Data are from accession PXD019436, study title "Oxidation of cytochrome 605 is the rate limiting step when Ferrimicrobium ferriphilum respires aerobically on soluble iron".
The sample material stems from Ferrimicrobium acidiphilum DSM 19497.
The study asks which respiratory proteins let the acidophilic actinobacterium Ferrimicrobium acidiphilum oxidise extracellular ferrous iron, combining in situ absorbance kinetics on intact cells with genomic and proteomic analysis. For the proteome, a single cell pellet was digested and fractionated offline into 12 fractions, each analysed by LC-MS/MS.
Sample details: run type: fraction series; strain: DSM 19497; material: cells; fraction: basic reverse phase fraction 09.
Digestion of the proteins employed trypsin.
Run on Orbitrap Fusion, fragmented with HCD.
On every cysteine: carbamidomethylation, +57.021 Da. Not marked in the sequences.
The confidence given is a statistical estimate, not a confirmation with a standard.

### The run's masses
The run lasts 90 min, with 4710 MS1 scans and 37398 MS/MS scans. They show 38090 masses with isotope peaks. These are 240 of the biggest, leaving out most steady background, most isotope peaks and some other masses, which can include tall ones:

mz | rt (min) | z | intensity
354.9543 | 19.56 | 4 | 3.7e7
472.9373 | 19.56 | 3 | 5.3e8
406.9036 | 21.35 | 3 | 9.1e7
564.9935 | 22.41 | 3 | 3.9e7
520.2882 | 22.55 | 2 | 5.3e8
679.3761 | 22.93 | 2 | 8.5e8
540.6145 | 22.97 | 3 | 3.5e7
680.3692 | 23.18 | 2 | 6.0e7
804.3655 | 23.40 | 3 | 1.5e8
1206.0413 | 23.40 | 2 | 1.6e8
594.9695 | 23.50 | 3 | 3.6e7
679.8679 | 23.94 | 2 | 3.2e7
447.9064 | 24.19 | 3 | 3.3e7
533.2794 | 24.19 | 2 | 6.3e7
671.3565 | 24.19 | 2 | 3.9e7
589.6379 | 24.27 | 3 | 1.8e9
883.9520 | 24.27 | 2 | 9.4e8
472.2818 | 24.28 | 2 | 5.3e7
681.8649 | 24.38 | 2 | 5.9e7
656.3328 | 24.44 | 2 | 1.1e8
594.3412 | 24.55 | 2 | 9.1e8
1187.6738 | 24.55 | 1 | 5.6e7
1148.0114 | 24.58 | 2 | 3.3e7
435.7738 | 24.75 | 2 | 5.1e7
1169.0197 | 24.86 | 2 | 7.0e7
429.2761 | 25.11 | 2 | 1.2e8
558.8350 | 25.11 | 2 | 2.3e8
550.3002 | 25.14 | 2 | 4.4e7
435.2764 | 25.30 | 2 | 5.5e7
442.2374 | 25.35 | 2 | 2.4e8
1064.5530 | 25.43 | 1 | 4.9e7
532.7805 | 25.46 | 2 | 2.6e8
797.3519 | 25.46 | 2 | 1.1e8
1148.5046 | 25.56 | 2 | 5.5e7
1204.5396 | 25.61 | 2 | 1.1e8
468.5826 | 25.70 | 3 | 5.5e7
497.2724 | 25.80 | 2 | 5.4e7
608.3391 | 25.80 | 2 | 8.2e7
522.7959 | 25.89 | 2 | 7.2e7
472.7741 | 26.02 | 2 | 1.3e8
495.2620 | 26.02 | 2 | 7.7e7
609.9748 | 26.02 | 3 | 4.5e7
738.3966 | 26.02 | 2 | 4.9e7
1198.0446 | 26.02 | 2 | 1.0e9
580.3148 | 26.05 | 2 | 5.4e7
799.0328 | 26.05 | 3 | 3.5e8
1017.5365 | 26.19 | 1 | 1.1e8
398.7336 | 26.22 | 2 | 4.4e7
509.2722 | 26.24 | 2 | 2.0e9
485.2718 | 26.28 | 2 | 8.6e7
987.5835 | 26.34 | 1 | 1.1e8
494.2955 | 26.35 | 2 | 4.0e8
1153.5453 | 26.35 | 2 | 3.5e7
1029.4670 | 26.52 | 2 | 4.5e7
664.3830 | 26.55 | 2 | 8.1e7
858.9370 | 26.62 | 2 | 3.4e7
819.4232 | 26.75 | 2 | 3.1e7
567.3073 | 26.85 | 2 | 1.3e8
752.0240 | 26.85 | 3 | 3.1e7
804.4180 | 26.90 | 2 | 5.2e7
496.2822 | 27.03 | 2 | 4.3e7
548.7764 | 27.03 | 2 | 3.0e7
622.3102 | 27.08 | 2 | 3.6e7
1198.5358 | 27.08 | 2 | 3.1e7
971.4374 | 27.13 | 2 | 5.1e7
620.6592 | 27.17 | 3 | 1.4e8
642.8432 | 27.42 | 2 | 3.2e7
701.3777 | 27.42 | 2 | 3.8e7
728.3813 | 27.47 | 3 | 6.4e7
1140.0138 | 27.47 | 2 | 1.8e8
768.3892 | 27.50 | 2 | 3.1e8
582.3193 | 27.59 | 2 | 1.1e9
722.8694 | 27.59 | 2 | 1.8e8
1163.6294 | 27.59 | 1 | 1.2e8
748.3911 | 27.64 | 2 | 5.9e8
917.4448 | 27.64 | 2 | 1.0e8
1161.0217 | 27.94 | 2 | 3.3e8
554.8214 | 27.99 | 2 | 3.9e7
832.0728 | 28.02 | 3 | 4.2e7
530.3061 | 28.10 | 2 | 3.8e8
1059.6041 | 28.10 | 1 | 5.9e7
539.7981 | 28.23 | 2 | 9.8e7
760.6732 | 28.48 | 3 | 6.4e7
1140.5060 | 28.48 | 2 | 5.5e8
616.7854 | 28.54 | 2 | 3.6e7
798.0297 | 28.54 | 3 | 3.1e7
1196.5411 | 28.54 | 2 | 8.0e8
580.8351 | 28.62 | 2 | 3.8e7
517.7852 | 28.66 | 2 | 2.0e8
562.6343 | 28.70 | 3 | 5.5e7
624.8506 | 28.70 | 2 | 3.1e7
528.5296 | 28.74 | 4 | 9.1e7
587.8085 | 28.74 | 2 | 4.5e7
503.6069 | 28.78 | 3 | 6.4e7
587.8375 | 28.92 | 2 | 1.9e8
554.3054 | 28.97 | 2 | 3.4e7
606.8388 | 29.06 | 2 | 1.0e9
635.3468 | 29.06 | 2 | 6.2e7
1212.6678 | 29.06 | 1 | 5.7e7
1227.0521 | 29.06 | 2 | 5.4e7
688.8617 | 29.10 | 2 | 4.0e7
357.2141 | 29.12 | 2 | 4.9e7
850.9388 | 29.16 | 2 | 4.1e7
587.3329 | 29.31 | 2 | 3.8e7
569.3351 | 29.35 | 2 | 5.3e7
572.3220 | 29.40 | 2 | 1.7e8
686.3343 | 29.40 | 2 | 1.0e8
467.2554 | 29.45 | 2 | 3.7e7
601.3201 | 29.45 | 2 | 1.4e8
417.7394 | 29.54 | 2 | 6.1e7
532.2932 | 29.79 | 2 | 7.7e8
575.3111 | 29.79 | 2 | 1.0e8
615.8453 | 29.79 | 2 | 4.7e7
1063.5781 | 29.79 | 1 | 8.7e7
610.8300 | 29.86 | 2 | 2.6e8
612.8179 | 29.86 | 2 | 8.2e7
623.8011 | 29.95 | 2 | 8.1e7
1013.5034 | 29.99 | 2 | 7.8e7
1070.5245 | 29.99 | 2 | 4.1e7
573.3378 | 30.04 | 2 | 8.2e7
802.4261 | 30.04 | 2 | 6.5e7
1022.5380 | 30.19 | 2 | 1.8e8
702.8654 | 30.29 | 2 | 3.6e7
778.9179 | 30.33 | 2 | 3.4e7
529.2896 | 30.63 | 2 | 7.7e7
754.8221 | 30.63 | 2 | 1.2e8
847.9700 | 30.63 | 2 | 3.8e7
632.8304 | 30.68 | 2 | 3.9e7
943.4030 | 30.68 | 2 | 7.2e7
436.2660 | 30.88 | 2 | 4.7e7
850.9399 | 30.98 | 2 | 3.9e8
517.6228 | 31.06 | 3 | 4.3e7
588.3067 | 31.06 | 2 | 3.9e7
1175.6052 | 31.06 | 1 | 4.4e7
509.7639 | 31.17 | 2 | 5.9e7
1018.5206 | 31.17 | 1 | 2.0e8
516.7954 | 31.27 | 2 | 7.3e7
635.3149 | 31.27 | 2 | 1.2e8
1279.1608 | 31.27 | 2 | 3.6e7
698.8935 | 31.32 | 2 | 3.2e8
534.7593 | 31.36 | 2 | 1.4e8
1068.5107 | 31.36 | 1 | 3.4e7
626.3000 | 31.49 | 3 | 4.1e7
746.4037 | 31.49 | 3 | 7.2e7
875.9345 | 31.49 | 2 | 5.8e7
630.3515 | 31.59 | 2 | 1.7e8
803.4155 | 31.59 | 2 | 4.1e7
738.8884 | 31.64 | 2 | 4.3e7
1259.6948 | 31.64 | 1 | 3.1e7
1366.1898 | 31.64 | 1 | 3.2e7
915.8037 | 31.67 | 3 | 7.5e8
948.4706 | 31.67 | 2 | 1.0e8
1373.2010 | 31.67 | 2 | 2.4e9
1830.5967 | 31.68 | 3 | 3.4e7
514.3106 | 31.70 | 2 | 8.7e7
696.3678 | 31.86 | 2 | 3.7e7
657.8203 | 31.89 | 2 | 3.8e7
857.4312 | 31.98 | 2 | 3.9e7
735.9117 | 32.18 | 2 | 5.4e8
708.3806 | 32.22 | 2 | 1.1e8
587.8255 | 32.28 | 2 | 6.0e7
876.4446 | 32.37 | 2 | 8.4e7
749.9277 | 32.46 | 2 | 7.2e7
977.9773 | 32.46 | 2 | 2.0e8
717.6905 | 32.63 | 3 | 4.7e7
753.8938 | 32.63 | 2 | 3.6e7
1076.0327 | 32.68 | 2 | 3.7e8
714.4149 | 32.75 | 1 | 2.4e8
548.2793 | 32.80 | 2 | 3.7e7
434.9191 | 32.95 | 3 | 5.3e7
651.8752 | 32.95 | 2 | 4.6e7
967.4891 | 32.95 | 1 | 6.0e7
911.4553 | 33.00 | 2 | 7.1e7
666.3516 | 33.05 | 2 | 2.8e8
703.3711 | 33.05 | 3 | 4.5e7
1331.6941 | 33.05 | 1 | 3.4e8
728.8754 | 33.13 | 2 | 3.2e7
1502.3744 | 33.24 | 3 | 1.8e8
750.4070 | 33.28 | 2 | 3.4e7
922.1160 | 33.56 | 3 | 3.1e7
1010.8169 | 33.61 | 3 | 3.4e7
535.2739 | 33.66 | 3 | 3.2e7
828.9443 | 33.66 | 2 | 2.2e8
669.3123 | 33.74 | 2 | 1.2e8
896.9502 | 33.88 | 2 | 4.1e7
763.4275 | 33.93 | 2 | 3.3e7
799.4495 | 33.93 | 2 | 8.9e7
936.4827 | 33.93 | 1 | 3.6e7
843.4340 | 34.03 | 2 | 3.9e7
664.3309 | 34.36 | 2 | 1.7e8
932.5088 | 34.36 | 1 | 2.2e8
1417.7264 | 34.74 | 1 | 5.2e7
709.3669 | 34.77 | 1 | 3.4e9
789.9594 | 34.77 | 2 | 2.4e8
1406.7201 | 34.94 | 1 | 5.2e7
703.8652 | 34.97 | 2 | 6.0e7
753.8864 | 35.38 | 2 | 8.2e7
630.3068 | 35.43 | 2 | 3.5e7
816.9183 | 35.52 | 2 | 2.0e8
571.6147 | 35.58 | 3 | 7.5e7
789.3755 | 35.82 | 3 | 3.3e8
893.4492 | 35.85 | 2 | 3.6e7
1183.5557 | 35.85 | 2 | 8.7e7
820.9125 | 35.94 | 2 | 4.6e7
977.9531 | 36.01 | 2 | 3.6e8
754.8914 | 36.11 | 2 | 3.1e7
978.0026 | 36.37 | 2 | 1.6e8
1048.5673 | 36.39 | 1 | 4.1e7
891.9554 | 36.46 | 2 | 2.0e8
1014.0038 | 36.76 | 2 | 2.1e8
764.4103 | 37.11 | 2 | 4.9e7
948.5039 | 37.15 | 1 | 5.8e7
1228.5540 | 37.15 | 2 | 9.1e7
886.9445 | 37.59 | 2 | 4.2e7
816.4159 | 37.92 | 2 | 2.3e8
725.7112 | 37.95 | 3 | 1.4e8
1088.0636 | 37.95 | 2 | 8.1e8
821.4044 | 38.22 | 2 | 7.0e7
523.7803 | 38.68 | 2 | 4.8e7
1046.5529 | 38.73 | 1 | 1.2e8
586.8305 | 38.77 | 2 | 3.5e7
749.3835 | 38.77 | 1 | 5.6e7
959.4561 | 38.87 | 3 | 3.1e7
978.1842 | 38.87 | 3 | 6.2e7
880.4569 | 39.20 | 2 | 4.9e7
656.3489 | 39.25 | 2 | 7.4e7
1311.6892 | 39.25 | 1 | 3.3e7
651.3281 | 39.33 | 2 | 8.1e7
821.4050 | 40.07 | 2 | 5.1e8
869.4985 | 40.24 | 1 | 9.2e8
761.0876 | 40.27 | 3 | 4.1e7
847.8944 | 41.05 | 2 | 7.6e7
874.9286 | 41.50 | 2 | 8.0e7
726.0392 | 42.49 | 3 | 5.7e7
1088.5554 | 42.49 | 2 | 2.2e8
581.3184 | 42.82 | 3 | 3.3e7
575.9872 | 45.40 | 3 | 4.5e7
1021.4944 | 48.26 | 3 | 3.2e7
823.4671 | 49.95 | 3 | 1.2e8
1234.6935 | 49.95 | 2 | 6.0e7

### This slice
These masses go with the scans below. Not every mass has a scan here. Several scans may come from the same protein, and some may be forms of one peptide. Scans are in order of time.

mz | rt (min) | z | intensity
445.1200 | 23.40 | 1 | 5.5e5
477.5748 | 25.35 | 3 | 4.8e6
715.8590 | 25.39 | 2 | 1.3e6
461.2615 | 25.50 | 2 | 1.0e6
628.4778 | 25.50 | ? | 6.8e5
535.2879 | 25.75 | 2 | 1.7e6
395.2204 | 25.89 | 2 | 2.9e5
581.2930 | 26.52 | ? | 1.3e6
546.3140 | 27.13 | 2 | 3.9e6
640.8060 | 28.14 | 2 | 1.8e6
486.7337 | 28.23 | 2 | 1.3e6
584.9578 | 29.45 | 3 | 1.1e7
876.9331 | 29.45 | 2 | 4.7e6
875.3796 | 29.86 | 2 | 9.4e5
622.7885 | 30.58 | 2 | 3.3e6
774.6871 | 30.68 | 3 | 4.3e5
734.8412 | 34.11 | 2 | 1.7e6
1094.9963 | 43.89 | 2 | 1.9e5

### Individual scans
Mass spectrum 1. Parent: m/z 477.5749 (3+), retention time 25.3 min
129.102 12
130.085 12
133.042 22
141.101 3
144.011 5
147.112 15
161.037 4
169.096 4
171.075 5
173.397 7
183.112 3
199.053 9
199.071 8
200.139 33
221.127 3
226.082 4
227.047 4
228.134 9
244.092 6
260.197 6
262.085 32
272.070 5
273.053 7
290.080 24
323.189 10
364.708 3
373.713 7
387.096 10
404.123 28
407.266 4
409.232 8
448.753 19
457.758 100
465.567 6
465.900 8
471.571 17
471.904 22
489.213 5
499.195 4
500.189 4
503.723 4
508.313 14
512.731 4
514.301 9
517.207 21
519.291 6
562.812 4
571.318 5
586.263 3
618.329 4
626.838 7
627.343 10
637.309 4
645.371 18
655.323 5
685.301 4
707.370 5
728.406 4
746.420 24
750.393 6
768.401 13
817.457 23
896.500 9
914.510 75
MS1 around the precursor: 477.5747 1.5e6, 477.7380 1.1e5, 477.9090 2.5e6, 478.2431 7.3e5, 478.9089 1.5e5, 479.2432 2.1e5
Top candidate: CENLPATHTFLK
Conf.: almost certain, 99%
Next best: none
Annotated peaks:
y8²⁺	457.758
y8	914.510
internal NL-CO	200.139
a2	262.085
b3	404.123
b2	290.080
y6	746.420
y7	817.457
a1	133.042
prec-H2O³⁺ iso1	471.904
b4	517.207
y8-H2O²⁺	448.753
y5	645.371
prec-H2O³⁺	471.571
y1	147.112
y4	508.313
y1-NH3	130.085
y1-H2O	129.102
b3-NH3	387.096
y11-H2O²⁺ iso1	627.343
y5²⁺	323.189
internal NL	228.134
y9²⁺	514.301
y8-H2O	896.500
y7²⁺	409.232
y11-H2O²⁺	626.838
y6²⁺	373.713
y2	260.197
internal EN	244.092
a4	489.213
y10²⁺	571.318
internal PATHTF	655.323
b2-H2O	272.070
b9-H2O²⁺	503.723
b9²⁺	512.731
y10-NH3²⁺	562.812
internal PA	169.096
b4-H2O	499.195
y3	407.266
y6-H2O	728.406
internal EN-H2O	226.082
b6	685.301
y6-H2O²⁺	364.708
b10²⁺	586.263
internal PA-CO	141.101

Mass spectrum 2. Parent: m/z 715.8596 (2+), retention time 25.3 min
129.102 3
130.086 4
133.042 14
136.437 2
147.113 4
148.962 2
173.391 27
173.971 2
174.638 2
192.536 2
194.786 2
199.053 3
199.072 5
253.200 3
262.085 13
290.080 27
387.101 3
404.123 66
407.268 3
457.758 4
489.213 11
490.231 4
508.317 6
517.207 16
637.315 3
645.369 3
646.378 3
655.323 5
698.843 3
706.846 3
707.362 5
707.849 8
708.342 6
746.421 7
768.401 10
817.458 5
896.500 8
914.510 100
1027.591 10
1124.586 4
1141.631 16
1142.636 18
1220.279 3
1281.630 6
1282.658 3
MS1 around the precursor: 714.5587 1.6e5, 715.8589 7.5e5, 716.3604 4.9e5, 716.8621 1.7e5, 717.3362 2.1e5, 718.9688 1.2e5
Same neutral mass as scan 1, at another charge and at about the same time. Recurring here: that scan's y1, y3, y4, y5, y6, y7, y8 and y8²⁺.
Top candidate: CENLPATHTFLK
Conf.: almost certain, 99%
Next best: none
Annotated peaks:
y8	914.510
b3	404.123
b2	290.080
y10 iso1	1142.636
y10	1141.631
b4	517.207
a1	133.042
a2	262.085
a4	489.213
y9	1027.591
y8-H2O	896.500
y6	746.421
y4	508.317
y7	817.458
internal PATHTF	655.323
y8²⁺	457.758
y1	147.113
y1-NH3	130.086
prec-H2O²⁺	706.846
b3-NH3	387.101
y3	407.268
y5	645.369
y1-H2O	129.102

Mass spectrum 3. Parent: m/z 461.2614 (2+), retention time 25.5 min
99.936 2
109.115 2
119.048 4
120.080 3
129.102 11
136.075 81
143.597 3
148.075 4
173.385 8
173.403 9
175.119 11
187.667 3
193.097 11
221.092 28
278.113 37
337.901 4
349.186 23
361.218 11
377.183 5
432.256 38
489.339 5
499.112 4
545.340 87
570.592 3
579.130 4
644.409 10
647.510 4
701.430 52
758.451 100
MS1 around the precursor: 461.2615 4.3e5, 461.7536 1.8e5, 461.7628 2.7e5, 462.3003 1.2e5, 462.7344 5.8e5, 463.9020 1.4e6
Top candidate: YGGVLASVR
Conf.: almost certain, 99%
Next best: none
Annotated peaks:
y8	758.451
y5	545.340
imm Y	136.075
y7	701.430
y4	432.256
b3	278.113
b2	221.092
a4	349.186
a2	193.097
y3	361.218
y1	175.119
y6	644.409
b4	377.183

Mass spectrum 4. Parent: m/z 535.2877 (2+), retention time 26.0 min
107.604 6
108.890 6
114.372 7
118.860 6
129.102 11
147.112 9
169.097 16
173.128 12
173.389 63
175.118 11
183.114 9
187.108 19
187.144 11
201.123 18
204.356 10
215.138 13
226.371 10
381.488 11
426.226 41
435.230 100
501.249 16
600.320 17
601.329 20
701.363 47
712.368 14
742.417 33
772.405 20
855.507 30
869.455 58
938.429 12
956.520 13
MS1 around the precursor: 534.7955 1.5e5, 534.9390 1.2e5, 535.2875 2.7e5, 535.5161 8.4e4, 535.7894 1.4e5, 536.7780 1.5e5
Top candidate: LSPATVYYR
Conf.: almost certain, 99%
Next best: none
Annotated peaks:
y7²⁺	435.230
y7	869.455
y5	701.363
y7-H2O²⁺	426.226
y6	772.405
b2	201.123
y4	600.320
internal PA	169.097
y3	501.249
a2	173.128
y1	175.118
b2-H2O	183.114

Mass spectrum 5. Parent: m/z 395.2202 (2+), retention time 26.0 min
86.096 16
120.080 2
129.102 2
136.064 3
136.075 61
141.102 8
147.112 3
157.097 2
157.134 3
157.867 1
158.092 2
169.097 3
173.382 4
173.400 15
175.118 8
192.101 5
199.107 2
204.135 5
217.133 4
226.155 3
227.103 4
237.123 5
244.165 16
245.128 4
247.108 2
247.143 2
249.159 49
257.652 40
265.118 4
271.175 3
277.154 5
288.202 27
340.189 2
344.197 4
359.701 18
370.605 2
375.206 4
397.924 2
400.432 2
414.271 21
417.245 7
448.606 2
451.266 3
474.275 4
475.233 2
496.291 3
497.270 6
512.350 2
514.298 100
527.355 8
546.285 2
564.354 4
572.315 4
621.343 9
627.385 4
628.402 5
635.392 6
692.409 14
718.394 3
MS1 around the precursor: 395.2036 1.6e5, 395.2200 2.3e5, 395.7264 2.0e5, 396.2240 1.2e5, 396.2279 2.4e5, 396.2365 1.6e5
Top candidate: APFVMPK
Conf.: highly likely, 90%
Next best: none
Annotated peaks:
y6²⁺	359.701
y2	244.165
y5	621.343
a2	141.102
y3	375.206
y4	474.275
b2	169.097
y6	718.394
y2-H2O	226.155
y1	147.112
imm F	120.080
y1-H2O	129.102

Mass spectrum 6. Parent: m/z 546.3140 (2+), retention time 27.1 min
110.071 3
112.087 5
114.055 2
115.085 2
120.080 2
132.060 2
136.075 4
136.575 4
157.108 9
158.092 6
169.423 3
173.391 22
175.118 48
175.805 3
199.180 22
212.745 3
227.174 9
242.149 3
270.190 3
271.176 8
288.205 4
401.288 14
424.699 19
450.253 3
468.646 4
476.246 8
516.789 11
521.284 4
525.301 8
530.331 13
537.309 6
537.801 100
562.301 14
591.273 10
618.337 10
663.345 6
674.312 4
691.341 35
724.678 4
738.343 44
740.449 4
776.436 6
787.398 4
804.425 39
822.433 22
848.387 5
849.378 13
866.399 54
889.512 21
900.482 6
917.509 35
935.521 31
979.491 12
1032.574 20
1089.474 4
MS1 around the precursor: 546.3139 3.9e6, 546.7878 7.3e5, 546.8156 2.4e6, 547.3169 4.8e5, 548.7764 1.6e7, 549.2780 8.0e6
Top candidate: RLYEELLR
Conf.: almost certain, 99%
Next best: none
Annotated peaks:
prec-NH3²⁺	537.801
y1	175.118
b6	804.425
b7	917.509
b5	691.341
y7	935.521
y6	822.433
a7	889.512
y3	401.288
b4	562.301
y4	530.331
y1-H2O	157.108
y2-NH3	271.176
b7-NH3	900.482
a5	663.345
y1-NH3	158.092
prec-H2O²⁺	537.309
a6	776.436
imm R-NH3	112.087
b6-NH3	787.398
imm Y	136.075
b5-NH3	674.312
y2	288.205
b7-H2O²⁺	450.253
b2	270.190
Likely also present: ILQFDETAR [z=2] - b2 227.174, y4 476.246, y5 591.273, y6 738.343, y7 866.399, y8 979.491

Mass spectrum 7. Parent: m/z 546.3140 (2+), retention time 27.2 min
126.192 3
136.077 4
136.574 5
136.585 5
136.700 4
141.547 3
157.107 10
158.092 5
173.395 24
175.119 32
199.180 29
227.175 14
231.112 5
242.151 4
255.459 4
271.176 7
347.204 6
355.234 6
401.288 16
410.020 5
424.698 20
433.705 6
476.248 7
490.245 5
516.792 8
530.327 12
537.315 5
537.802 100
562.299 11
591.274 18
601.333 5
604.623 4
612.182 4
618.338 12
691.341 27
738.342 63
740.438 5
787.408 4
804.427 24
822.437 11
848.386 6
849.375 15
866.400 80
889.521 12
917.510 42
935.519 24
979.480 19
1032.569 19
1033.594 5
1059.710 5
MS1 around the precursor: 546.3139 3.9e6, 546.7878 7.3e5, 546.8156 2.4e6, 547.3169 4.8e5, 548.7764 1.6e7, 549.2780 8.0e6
Same precursor as scan 6 and at about the same time. The peaks in common include scan 6's b5, b6, b7, y1, y3, y4, y6 and y7.
Top candidate: RLYEELLR
Conf.: almost certain, 99%
Next best: none
Annotated peaks:
prec-NH3²⁺	537.802
b7	917.510
y1	175.119
b5	691.341
b6	804.427
y7	935.519
y3	401.288
y4	530.327
a7	889.521
b4	562.299
y6	822.437
y1-H2O	157.107
y2-NH3	271.176
y1-NH3	158.092
imm Y	136.077
Likely also present: ILQFDETAR [z=2] - b2 227.175, y3 347.204, b3 355.234, y4 476.248, y5 591.274, y6 738.342, y7 866.400, y8 979.480

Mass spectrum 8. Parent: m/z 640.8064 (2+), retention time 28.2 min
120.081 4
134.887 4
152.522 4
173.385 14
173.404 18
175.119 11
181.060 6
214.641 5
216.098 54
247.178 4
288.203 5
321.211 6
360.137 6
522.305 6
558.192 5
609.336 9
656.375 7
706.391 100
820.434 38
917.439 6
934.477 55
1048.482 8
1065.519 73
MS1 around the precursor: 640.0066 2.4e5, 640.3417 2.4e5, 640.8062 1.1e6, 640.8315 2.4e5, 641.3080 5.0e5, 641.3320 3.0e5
Top candidate: SQMNNPSSFLR
Conf.: almost certain, 99%
Next best: none
Annotated peaks:
y6	706.391
y9	1065.519
y8	934.477
b2	216.098
y7	820.434
y1	175.119
y5	609.336
y9-NH3	1048.482
y4	522.305
internal MNN	360.137
y2	288.203
imm F	120.081

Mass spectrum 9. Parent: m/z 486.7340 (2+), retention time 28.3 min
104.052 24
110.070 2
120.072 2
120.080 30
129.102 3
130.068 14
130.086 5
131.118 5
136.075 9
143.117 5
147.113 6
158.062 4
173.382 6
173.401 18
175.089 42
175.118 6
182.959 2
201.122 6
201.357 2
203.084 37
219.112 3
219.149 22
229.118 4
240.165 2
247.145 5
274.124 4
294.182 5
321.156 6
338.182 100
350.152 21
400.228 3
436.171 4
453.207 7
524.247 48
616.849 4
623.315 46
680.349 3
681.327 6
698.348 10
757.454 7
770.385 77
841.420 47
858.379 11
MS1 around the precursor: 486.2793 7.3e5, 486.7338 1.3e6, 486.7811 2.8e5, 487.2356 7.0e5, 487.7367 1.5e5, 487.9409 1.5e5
Top candidate: MAFVADYR
Conf.: almost certain, 99%
Next best: none
Annotated peaks:
y2	338.182
y6	770.385
y4	524.247
y7	841.420
y5	623.315
a2	175.089
b2	203.084
imm F	120.080
imm M	104.052
internal FV-CO	219.149
b3	350.152
imm Y	136.075
y3	453.207
y2-NH3	321.156
y1	175.118
internal FV	247.145
internal AF	219.112

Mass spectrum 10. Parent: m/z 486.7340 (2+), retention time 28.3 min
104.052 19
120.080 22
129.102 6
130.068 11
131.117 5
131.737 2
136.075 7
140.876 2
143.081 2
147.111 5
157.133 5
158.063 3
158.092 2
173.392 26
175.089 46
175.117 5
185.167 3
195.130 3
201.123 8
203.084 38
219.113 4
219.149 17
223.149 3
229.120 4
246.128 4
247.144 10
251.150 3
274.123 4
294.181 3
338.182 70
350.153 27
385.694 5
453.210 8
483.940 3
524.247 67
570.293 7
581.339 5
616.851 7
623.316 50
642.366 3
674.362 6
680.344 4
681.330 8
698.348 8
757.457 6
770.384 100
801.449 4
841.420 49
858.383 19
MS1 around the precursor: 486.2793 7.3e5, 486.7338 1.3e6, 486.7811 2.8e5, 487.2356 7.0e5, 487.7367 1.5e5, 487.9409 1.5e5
Same precursor as scan 9 and at about the same time. Recurring here: scan 9's b3, y1, y2, y3, y4, y5, y6 and y7.
Top candidate: MAFVADYR
Conf.: almost certain, 99%
Next best: none
Annotated peaks:
y6	770.384
y2	338.182
y4	524.247
y5	623.316
y7	841.420
a2	175.089
b2	203.084
b3	350.153
imm F	120.080
imm M	104.052
internal FV-CO	219.149
internal FV	247.144
y3	453.210
imm Y	136.075
y1	175.117
y6²⁺	385.694
internal AF	219.113
y1-NH3	158.092

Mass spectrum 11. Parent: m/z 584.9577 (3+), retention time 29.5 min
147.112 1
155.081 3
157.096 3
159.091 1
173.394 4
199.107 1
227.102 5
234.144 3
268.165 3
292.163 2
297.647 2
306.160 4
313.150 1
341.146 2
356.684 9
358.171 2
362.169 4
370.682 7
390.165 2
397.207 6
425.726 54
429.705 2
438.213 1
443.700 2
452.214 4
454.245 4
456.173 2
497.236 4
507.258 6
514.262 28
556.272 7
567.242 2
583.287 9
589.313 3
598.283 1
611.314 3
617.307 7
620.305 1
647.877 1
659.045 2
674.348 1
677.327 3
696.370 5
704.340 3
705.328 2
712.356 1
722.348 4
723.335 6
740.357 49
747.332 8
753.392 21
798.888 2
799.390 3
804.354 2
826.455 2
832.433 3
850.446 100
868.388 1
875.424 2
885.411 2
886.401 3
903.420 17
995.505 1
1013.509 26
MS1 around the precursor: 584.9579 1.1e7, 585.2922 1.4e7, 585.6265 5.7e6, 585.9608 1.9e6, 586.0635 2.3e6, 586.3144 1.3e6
Top candidate: GVKDNPEYPGLWYSK
Conf.: almost certain, 99%
Next best: none
Annotated peaks:
y7	850.446
y7²⁺	425.726
b7	740.357
b5	514.262
y8	1013.509
y6	753.392
b8	903.420
y4	583.287
internal PGLWY	617.307
b7²⁺	370.682
y3	397.207
b7-NH3	723.335
y8²⁺	507.258
internal PE	227.102
y5	696.370
b7-H2O	722.348
b5-NH3	497.236
b7-NH3²⁺	362.169
internal PGLW	454.245
b8²⁺	452.214
b6²⁺	306.160
b3-NH3	268.165
internal PGLWYS	704.340
b8-NH3	886.401
y2	234.144
y7-H2O	832.433
internal PG	155.081
b6	611.314
b2	157.096
y13²⁺ iso1	799.390
y11²⁺	677.327
b8-H2O	885.411
internal NPE	341.146
internal PEY	390.165
b8-NH3²⁺	443.700
internal DNPE	456.173
a8	875.424
b6-NH3²⁺	297.647
internal KDN	358.171
y13²⁺	798.888
imm W	159.091
y8-H2O	995.505
y3²⁺	199.107
y1	147.112
y10²⁺	620.305

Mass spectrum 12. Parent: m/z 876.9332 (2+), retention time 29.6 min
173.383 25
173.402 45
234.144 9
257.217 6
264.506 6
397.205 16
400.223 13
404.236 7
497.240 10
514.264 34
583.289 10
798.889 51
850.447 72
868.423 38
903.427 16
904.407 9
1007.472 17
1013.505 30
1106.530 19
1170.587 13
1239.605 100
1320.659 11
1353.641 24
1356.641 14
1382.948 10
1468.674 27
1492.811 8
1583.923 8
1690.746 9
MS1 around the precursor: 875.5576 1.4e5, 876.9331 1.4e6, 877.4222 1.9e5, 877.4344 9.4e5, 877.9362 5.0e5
The same neutral mass as scan 11, in a different charge state and at about the same time. The peaks in common include scan 11's b5, b8, y2, y3, y4, y7, y8 and y13²⁺.
Top candidate: GVKDNPEYPGLWYSK
Conf.: almost certain, 99%
Next best: none
Annotated peaks:
y10	1239.605
y7	850.447
y13²⁺	798.889
prec-NH3²⁺	868.423
b5	514.264
y8	1013.505
y12	1468.674
y11	1353.641
y3	397.205
b8	903.427
b12	1356.641
b4	400.223
b11	1170.587
y4	583.289
b5-NH3	497.240
y2	234.144

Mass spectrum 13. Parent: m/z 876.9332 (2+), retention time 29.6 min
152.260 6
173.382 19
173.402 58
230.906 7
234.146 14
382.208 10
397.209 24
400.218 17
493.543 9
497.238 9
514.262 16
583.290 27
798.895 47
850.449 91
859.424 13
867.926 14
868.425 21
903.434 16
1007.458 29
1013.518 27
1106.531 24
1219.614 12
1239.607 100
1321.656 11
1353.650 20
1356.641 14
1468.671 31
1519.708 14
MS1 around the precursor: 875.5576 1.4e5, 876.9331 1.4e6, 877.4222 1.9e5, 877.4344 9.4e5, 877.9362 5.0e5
The same precursor as scan 12 and at about the same time. Recurring here: that scan's y3, y4, y7, y8, y10, y11, y12 and y13²⁺.
Top candidate: GVKDNPEYPGLWYSK
Conf.: almost certain, 99%
Next best: none
Annotated peaks:
y10	1239.607
y7	850.449
y13²⁺	798.895
y12	1468.671
y8	1013.518
y4	583.290
y3	397.209
prec-NH3²⁺	868.425
y11	1353.650
b4	400.218
b5	514.262
b8	903.434
y2	234.146
prec-H2O²⁺	867.926
b12	1356.641
b13	1519.708
b4-H2O	382.208
b5-NH3	497.238

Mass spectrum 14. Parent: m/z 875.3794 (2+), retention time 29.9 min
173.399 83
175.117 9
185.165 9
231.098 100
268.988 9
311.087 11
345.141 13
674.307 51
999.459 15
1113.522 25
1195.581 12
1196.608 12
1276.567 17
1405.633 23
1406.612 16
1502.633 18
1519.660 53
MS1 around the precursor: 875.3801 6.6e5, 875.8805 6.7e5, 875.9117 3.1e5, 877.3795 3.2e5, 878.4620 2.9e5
Top candidate: FFNHQPDLNYENPD
Conf.: highly likely, 90%
Next best: none
Annotated peaks:
y2	231.098
b12	1519.660
b5	674.307
b9	1113.522
b11	1405.633
b12-NH3	1502.633
b10	1276.567
b8	999.459
y3	345.141

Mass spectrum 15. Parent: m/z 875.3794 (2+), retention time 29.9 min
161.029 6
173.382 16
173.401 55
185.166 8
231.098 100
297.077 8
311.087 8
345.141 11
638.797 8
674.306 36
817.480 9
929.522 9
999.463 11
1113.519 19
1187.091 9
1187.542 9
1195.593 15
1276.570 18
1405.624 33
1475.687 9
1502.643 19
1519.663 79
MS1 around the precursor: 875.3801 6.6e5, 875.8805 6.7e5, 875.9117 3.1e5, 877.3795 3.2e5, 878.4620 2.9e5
Same precursor as scan 14 and at about the same time. Recurring here: scan 14's b5, b8, b9, b10, b11, b12, y2 and y3.
Top candidate: FFNHQPDLNYENPD
Conf.: highly likely, 90%
Next best: none
Annotated peaks:
y2	231.098
b12	1519.663
b5	674.306
b11	1405.624
b9	1113.519
b12-NH3	1502.643
b10	1276.570
y3	345.141
b8	999.463
b10²⁺	638.797

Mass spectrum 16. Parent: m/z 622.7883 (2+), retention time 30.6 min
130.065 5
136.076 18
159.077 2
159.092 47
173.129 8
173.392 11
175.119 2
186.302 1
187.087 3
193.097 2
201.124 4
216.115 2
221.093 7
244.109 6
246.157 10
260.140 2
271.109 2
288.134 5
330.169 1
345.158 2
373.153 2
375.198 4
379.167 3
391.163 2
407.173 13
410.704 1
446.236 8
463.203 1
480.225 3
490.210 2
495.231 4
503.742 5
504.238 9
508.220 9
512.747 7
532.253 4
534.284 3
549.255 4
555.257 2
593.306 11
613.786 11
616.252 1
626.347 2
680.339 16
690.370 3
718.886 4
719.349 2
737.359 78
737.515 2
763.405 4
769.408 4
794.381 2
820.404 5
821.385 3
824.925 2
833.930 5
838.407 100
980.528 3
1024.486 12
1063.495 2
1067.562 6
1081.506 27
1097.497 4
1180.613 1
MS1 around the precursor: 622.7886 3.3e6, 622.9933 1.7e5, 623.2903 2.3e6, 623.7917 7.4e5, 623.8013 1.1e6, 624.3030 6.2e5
Top candidate: YGWTGSFAEAR
Conf.: almost certain, 99%
Next best: none
Annotated peaks:
y8	838.407
y7	737.359
imm W	159.092
y10	1081.506
imm Y	136.076
y6	680.339
b3	407.173
y9	1024.486
prec-H2O²⁺	613.786
y5	593.306
y2	246.157
b4	508.220
y9-NH3²⁺	504.238
y4	446.236
y9²⁺	512.747
b2	221.093
internal GW	244.109
y9-H2O²⁺	503.742
y8-H2O	820.404
internal WT	288.134
y10-H2O²⁺	532.253
y3	375.198
a4	480.225
y8-NH3	821.385
b4-H2O	490.210
y7-H2O	719.349
y1	175.119
internal WT-CO	260.140
internal TG	159.077
y10-H2O	1063.495
a2	193.097
internal GWT	345.158
internal GW-CO	216.115
y8-H2O²⁺	410.704

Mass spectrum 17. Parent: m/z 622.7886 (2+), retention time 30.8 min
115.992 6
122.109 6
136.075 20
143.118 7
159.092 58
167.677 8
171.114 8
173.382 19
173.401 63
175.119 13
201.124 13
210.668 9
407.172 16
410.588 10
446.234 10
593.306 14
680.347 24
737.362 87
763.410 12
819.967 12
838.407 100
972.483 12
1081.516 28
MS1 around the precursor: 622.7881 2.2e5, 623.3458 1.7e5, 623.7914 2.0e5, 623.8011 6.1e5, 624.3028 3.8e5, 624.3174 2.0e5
The same precursor as scan 16 and at about the same time. Shared peaks include that scan's b3, y1, y4, y5, y6, y7, y8 and y10.
Top candidate: YGWTGSFAEAR
Conf.: almost certain, 99%
Next best: none
Annotated peaks:
y8	838.407
y7	737.362
imm W	159.092
y10	1081.516
y6	680.347
imm Y	136.075
b3	407.172
y5	593.306
y1	175.119
y4	446.234

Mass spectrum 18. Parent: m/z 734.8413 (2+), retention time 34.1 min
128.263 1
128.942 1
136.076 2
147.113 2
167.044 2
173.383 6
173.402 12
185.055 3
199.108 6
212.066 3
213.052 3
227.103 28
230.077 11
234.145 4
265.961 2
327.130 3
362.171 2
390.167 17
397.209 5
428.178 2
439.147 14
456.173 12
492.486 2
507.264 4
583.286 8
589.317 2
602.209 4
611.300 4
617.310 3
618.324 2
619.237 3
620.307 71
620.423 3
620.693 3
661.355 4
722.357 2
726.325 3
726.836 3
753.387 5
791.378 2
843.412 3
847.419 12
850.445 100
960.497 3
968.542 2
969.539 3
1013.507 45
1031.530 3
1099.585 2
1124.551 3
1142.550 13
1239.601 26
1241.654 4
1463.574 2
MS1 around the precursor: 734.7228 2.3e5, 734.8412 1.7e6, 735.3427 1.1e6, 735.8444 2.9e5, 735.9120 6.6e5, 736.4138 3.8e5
Compared with scan 11, this peptide measures about 284.18 Da lighter. Shared peaks include scan 11's y1, y2, y3, y4, y6, y7, y8 and y10²⁺. Shifted by that mass: that scan's b5 to 230.077 (b2 here), b6 to 327.130 (b3 here), b7 to 456.173 (b4 here), b8 to 619.237 (b5 here).
Top candidate: DNPEYPGLWYSK
Conf.: almost certain, 99%
Next best: none
Annotated peaks:
y7	850.445
y10²⁺	620.307
y8	1013.507
internal PE	227.103
y10	1239.601
internal PEY	390.167
b4-NH3	439.147
y9	1142.550
b4	456.173
b2	230.077
y4	583.286
internal PE-CO	199.108
y3	397.209
y6	753.387
b5-NH3	602.209
y10-H2O²⁺	611.300
y2	234.145
internal PGLWY	617.310
b5	619.237
y9-H2O	1124.551
prec-NH3²⁺	726.325
b3	327.130
b2-NH3	213.052
b2-H2O	212.066
a4	428.178
imm Y	136.076
y1	147.113

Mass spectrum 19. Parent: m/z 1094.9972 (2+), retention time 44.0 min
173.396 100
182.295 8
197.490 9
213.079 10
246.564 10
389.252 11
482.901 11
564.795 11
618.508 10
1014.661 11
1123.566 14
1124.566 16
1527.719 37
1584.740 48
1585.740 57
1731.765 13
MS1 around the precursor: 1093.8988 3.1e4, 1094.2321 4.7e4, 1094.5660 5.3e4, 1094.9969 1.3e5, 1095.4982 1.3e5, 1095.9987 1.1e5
Top candidate: VGGDEFGPFCTFDEEILTR
Conf.: about even, 60%
Next best: none
Annotated peaks:
y13 iso1	1585.740
y13	1584.740
y12	1527.719
y9 iso1	1124.566
y9	1123.566
y3	389.252

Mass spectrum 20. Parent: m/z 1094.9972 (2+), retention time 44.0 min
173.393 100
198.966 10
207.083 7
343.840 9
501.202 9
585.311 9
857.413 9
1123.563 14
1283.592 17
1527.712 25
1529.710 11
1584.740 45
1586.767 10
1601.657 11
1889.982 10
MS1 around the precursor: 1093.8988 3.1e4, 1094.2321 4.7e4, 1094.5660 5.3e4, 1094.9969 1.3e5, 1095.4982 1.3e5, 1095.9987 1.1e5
Top candidate: VGGDEFGPFCTFDEEILTR
Conf.: about even, 60%
Next best: none
Annotated peaks:
y13	1584.740
y12	1527.712
y10	1283.592
y9	1123.563
y14-H2O²⁺	857.413

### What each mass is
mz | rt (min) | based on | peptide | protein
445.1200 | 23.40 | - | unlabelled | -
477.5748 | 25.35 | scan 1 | CENLPATHTFLK | treS
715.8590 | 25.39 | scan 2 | CENLPATHTFLK | treS
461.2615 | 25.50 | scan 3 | YGGVLASVR | paaJ
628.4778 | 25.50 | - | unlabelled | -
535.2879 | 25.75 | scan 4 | LSPATVYYR | Acetyltransferase Pat (A0A0D8FS62)
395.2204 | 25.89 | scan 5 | APFVMPK | paaJ
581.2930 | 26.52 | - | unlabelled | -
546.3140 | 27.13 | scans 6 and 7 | RLYEELLR | sunS1
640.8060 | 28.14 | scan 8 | SQMNNPSSFLR | treS
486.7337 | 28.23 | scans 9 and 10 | MAFVADYR | Acetyltransferase Pat (A0A0D8FS62)
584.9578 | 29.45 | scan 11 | GVKDNPEYPGLWYSK | sunS1
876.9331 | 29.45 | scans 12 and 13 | GVKDNPEYPGLWYSK | sunS1
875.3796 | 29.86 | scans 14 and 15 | FFNHQPDLNYENPD | treS
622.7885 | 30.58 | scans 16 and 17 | YGWTGSFAEAR | sunS1
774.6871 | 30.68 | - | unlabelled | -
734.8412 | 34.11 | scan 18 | DNPEYPGLWYSK | sunS1
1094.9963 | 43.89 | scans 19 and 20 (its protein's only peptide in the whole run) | VGGDEFGPFCTFDEEILTR (uncertain) | cphB, if the peptide is right (rests on one peptide)

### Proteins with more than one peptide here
- Scans 1, 2, 8, 14 and 15: 3 peptides of maltose alpha-D-glucosyltransferase (treS, A0A0D8FYM6). These scans cover residues 176-189, 225-236 and 443-453 of its 557 residues.
- Scans 3 and 5: 2 peptides of Beta-ketoadipyl-CoA thiolase (paaJ, A0A0D8FRY3). These scans cover residues 17-25 and 122-128 of its 399 residues.
- Scans 4, 9 and 10: 2 peptides of Acetyltransferase Pat (FEAC_21050, A0A0D8FS62). These scans cover residues 42-50 and 75-82 of its 849 residues.
- Scans 6, 7, 11, 12, 13, 16, 17 and 18: 4 peptides of SPBc2 prophage-derived glycosyltransferase SunS (sunS1, A0A0D8FWE2). These scans cover residues 155-165, 370-384 and 447-454 of its 498 residues.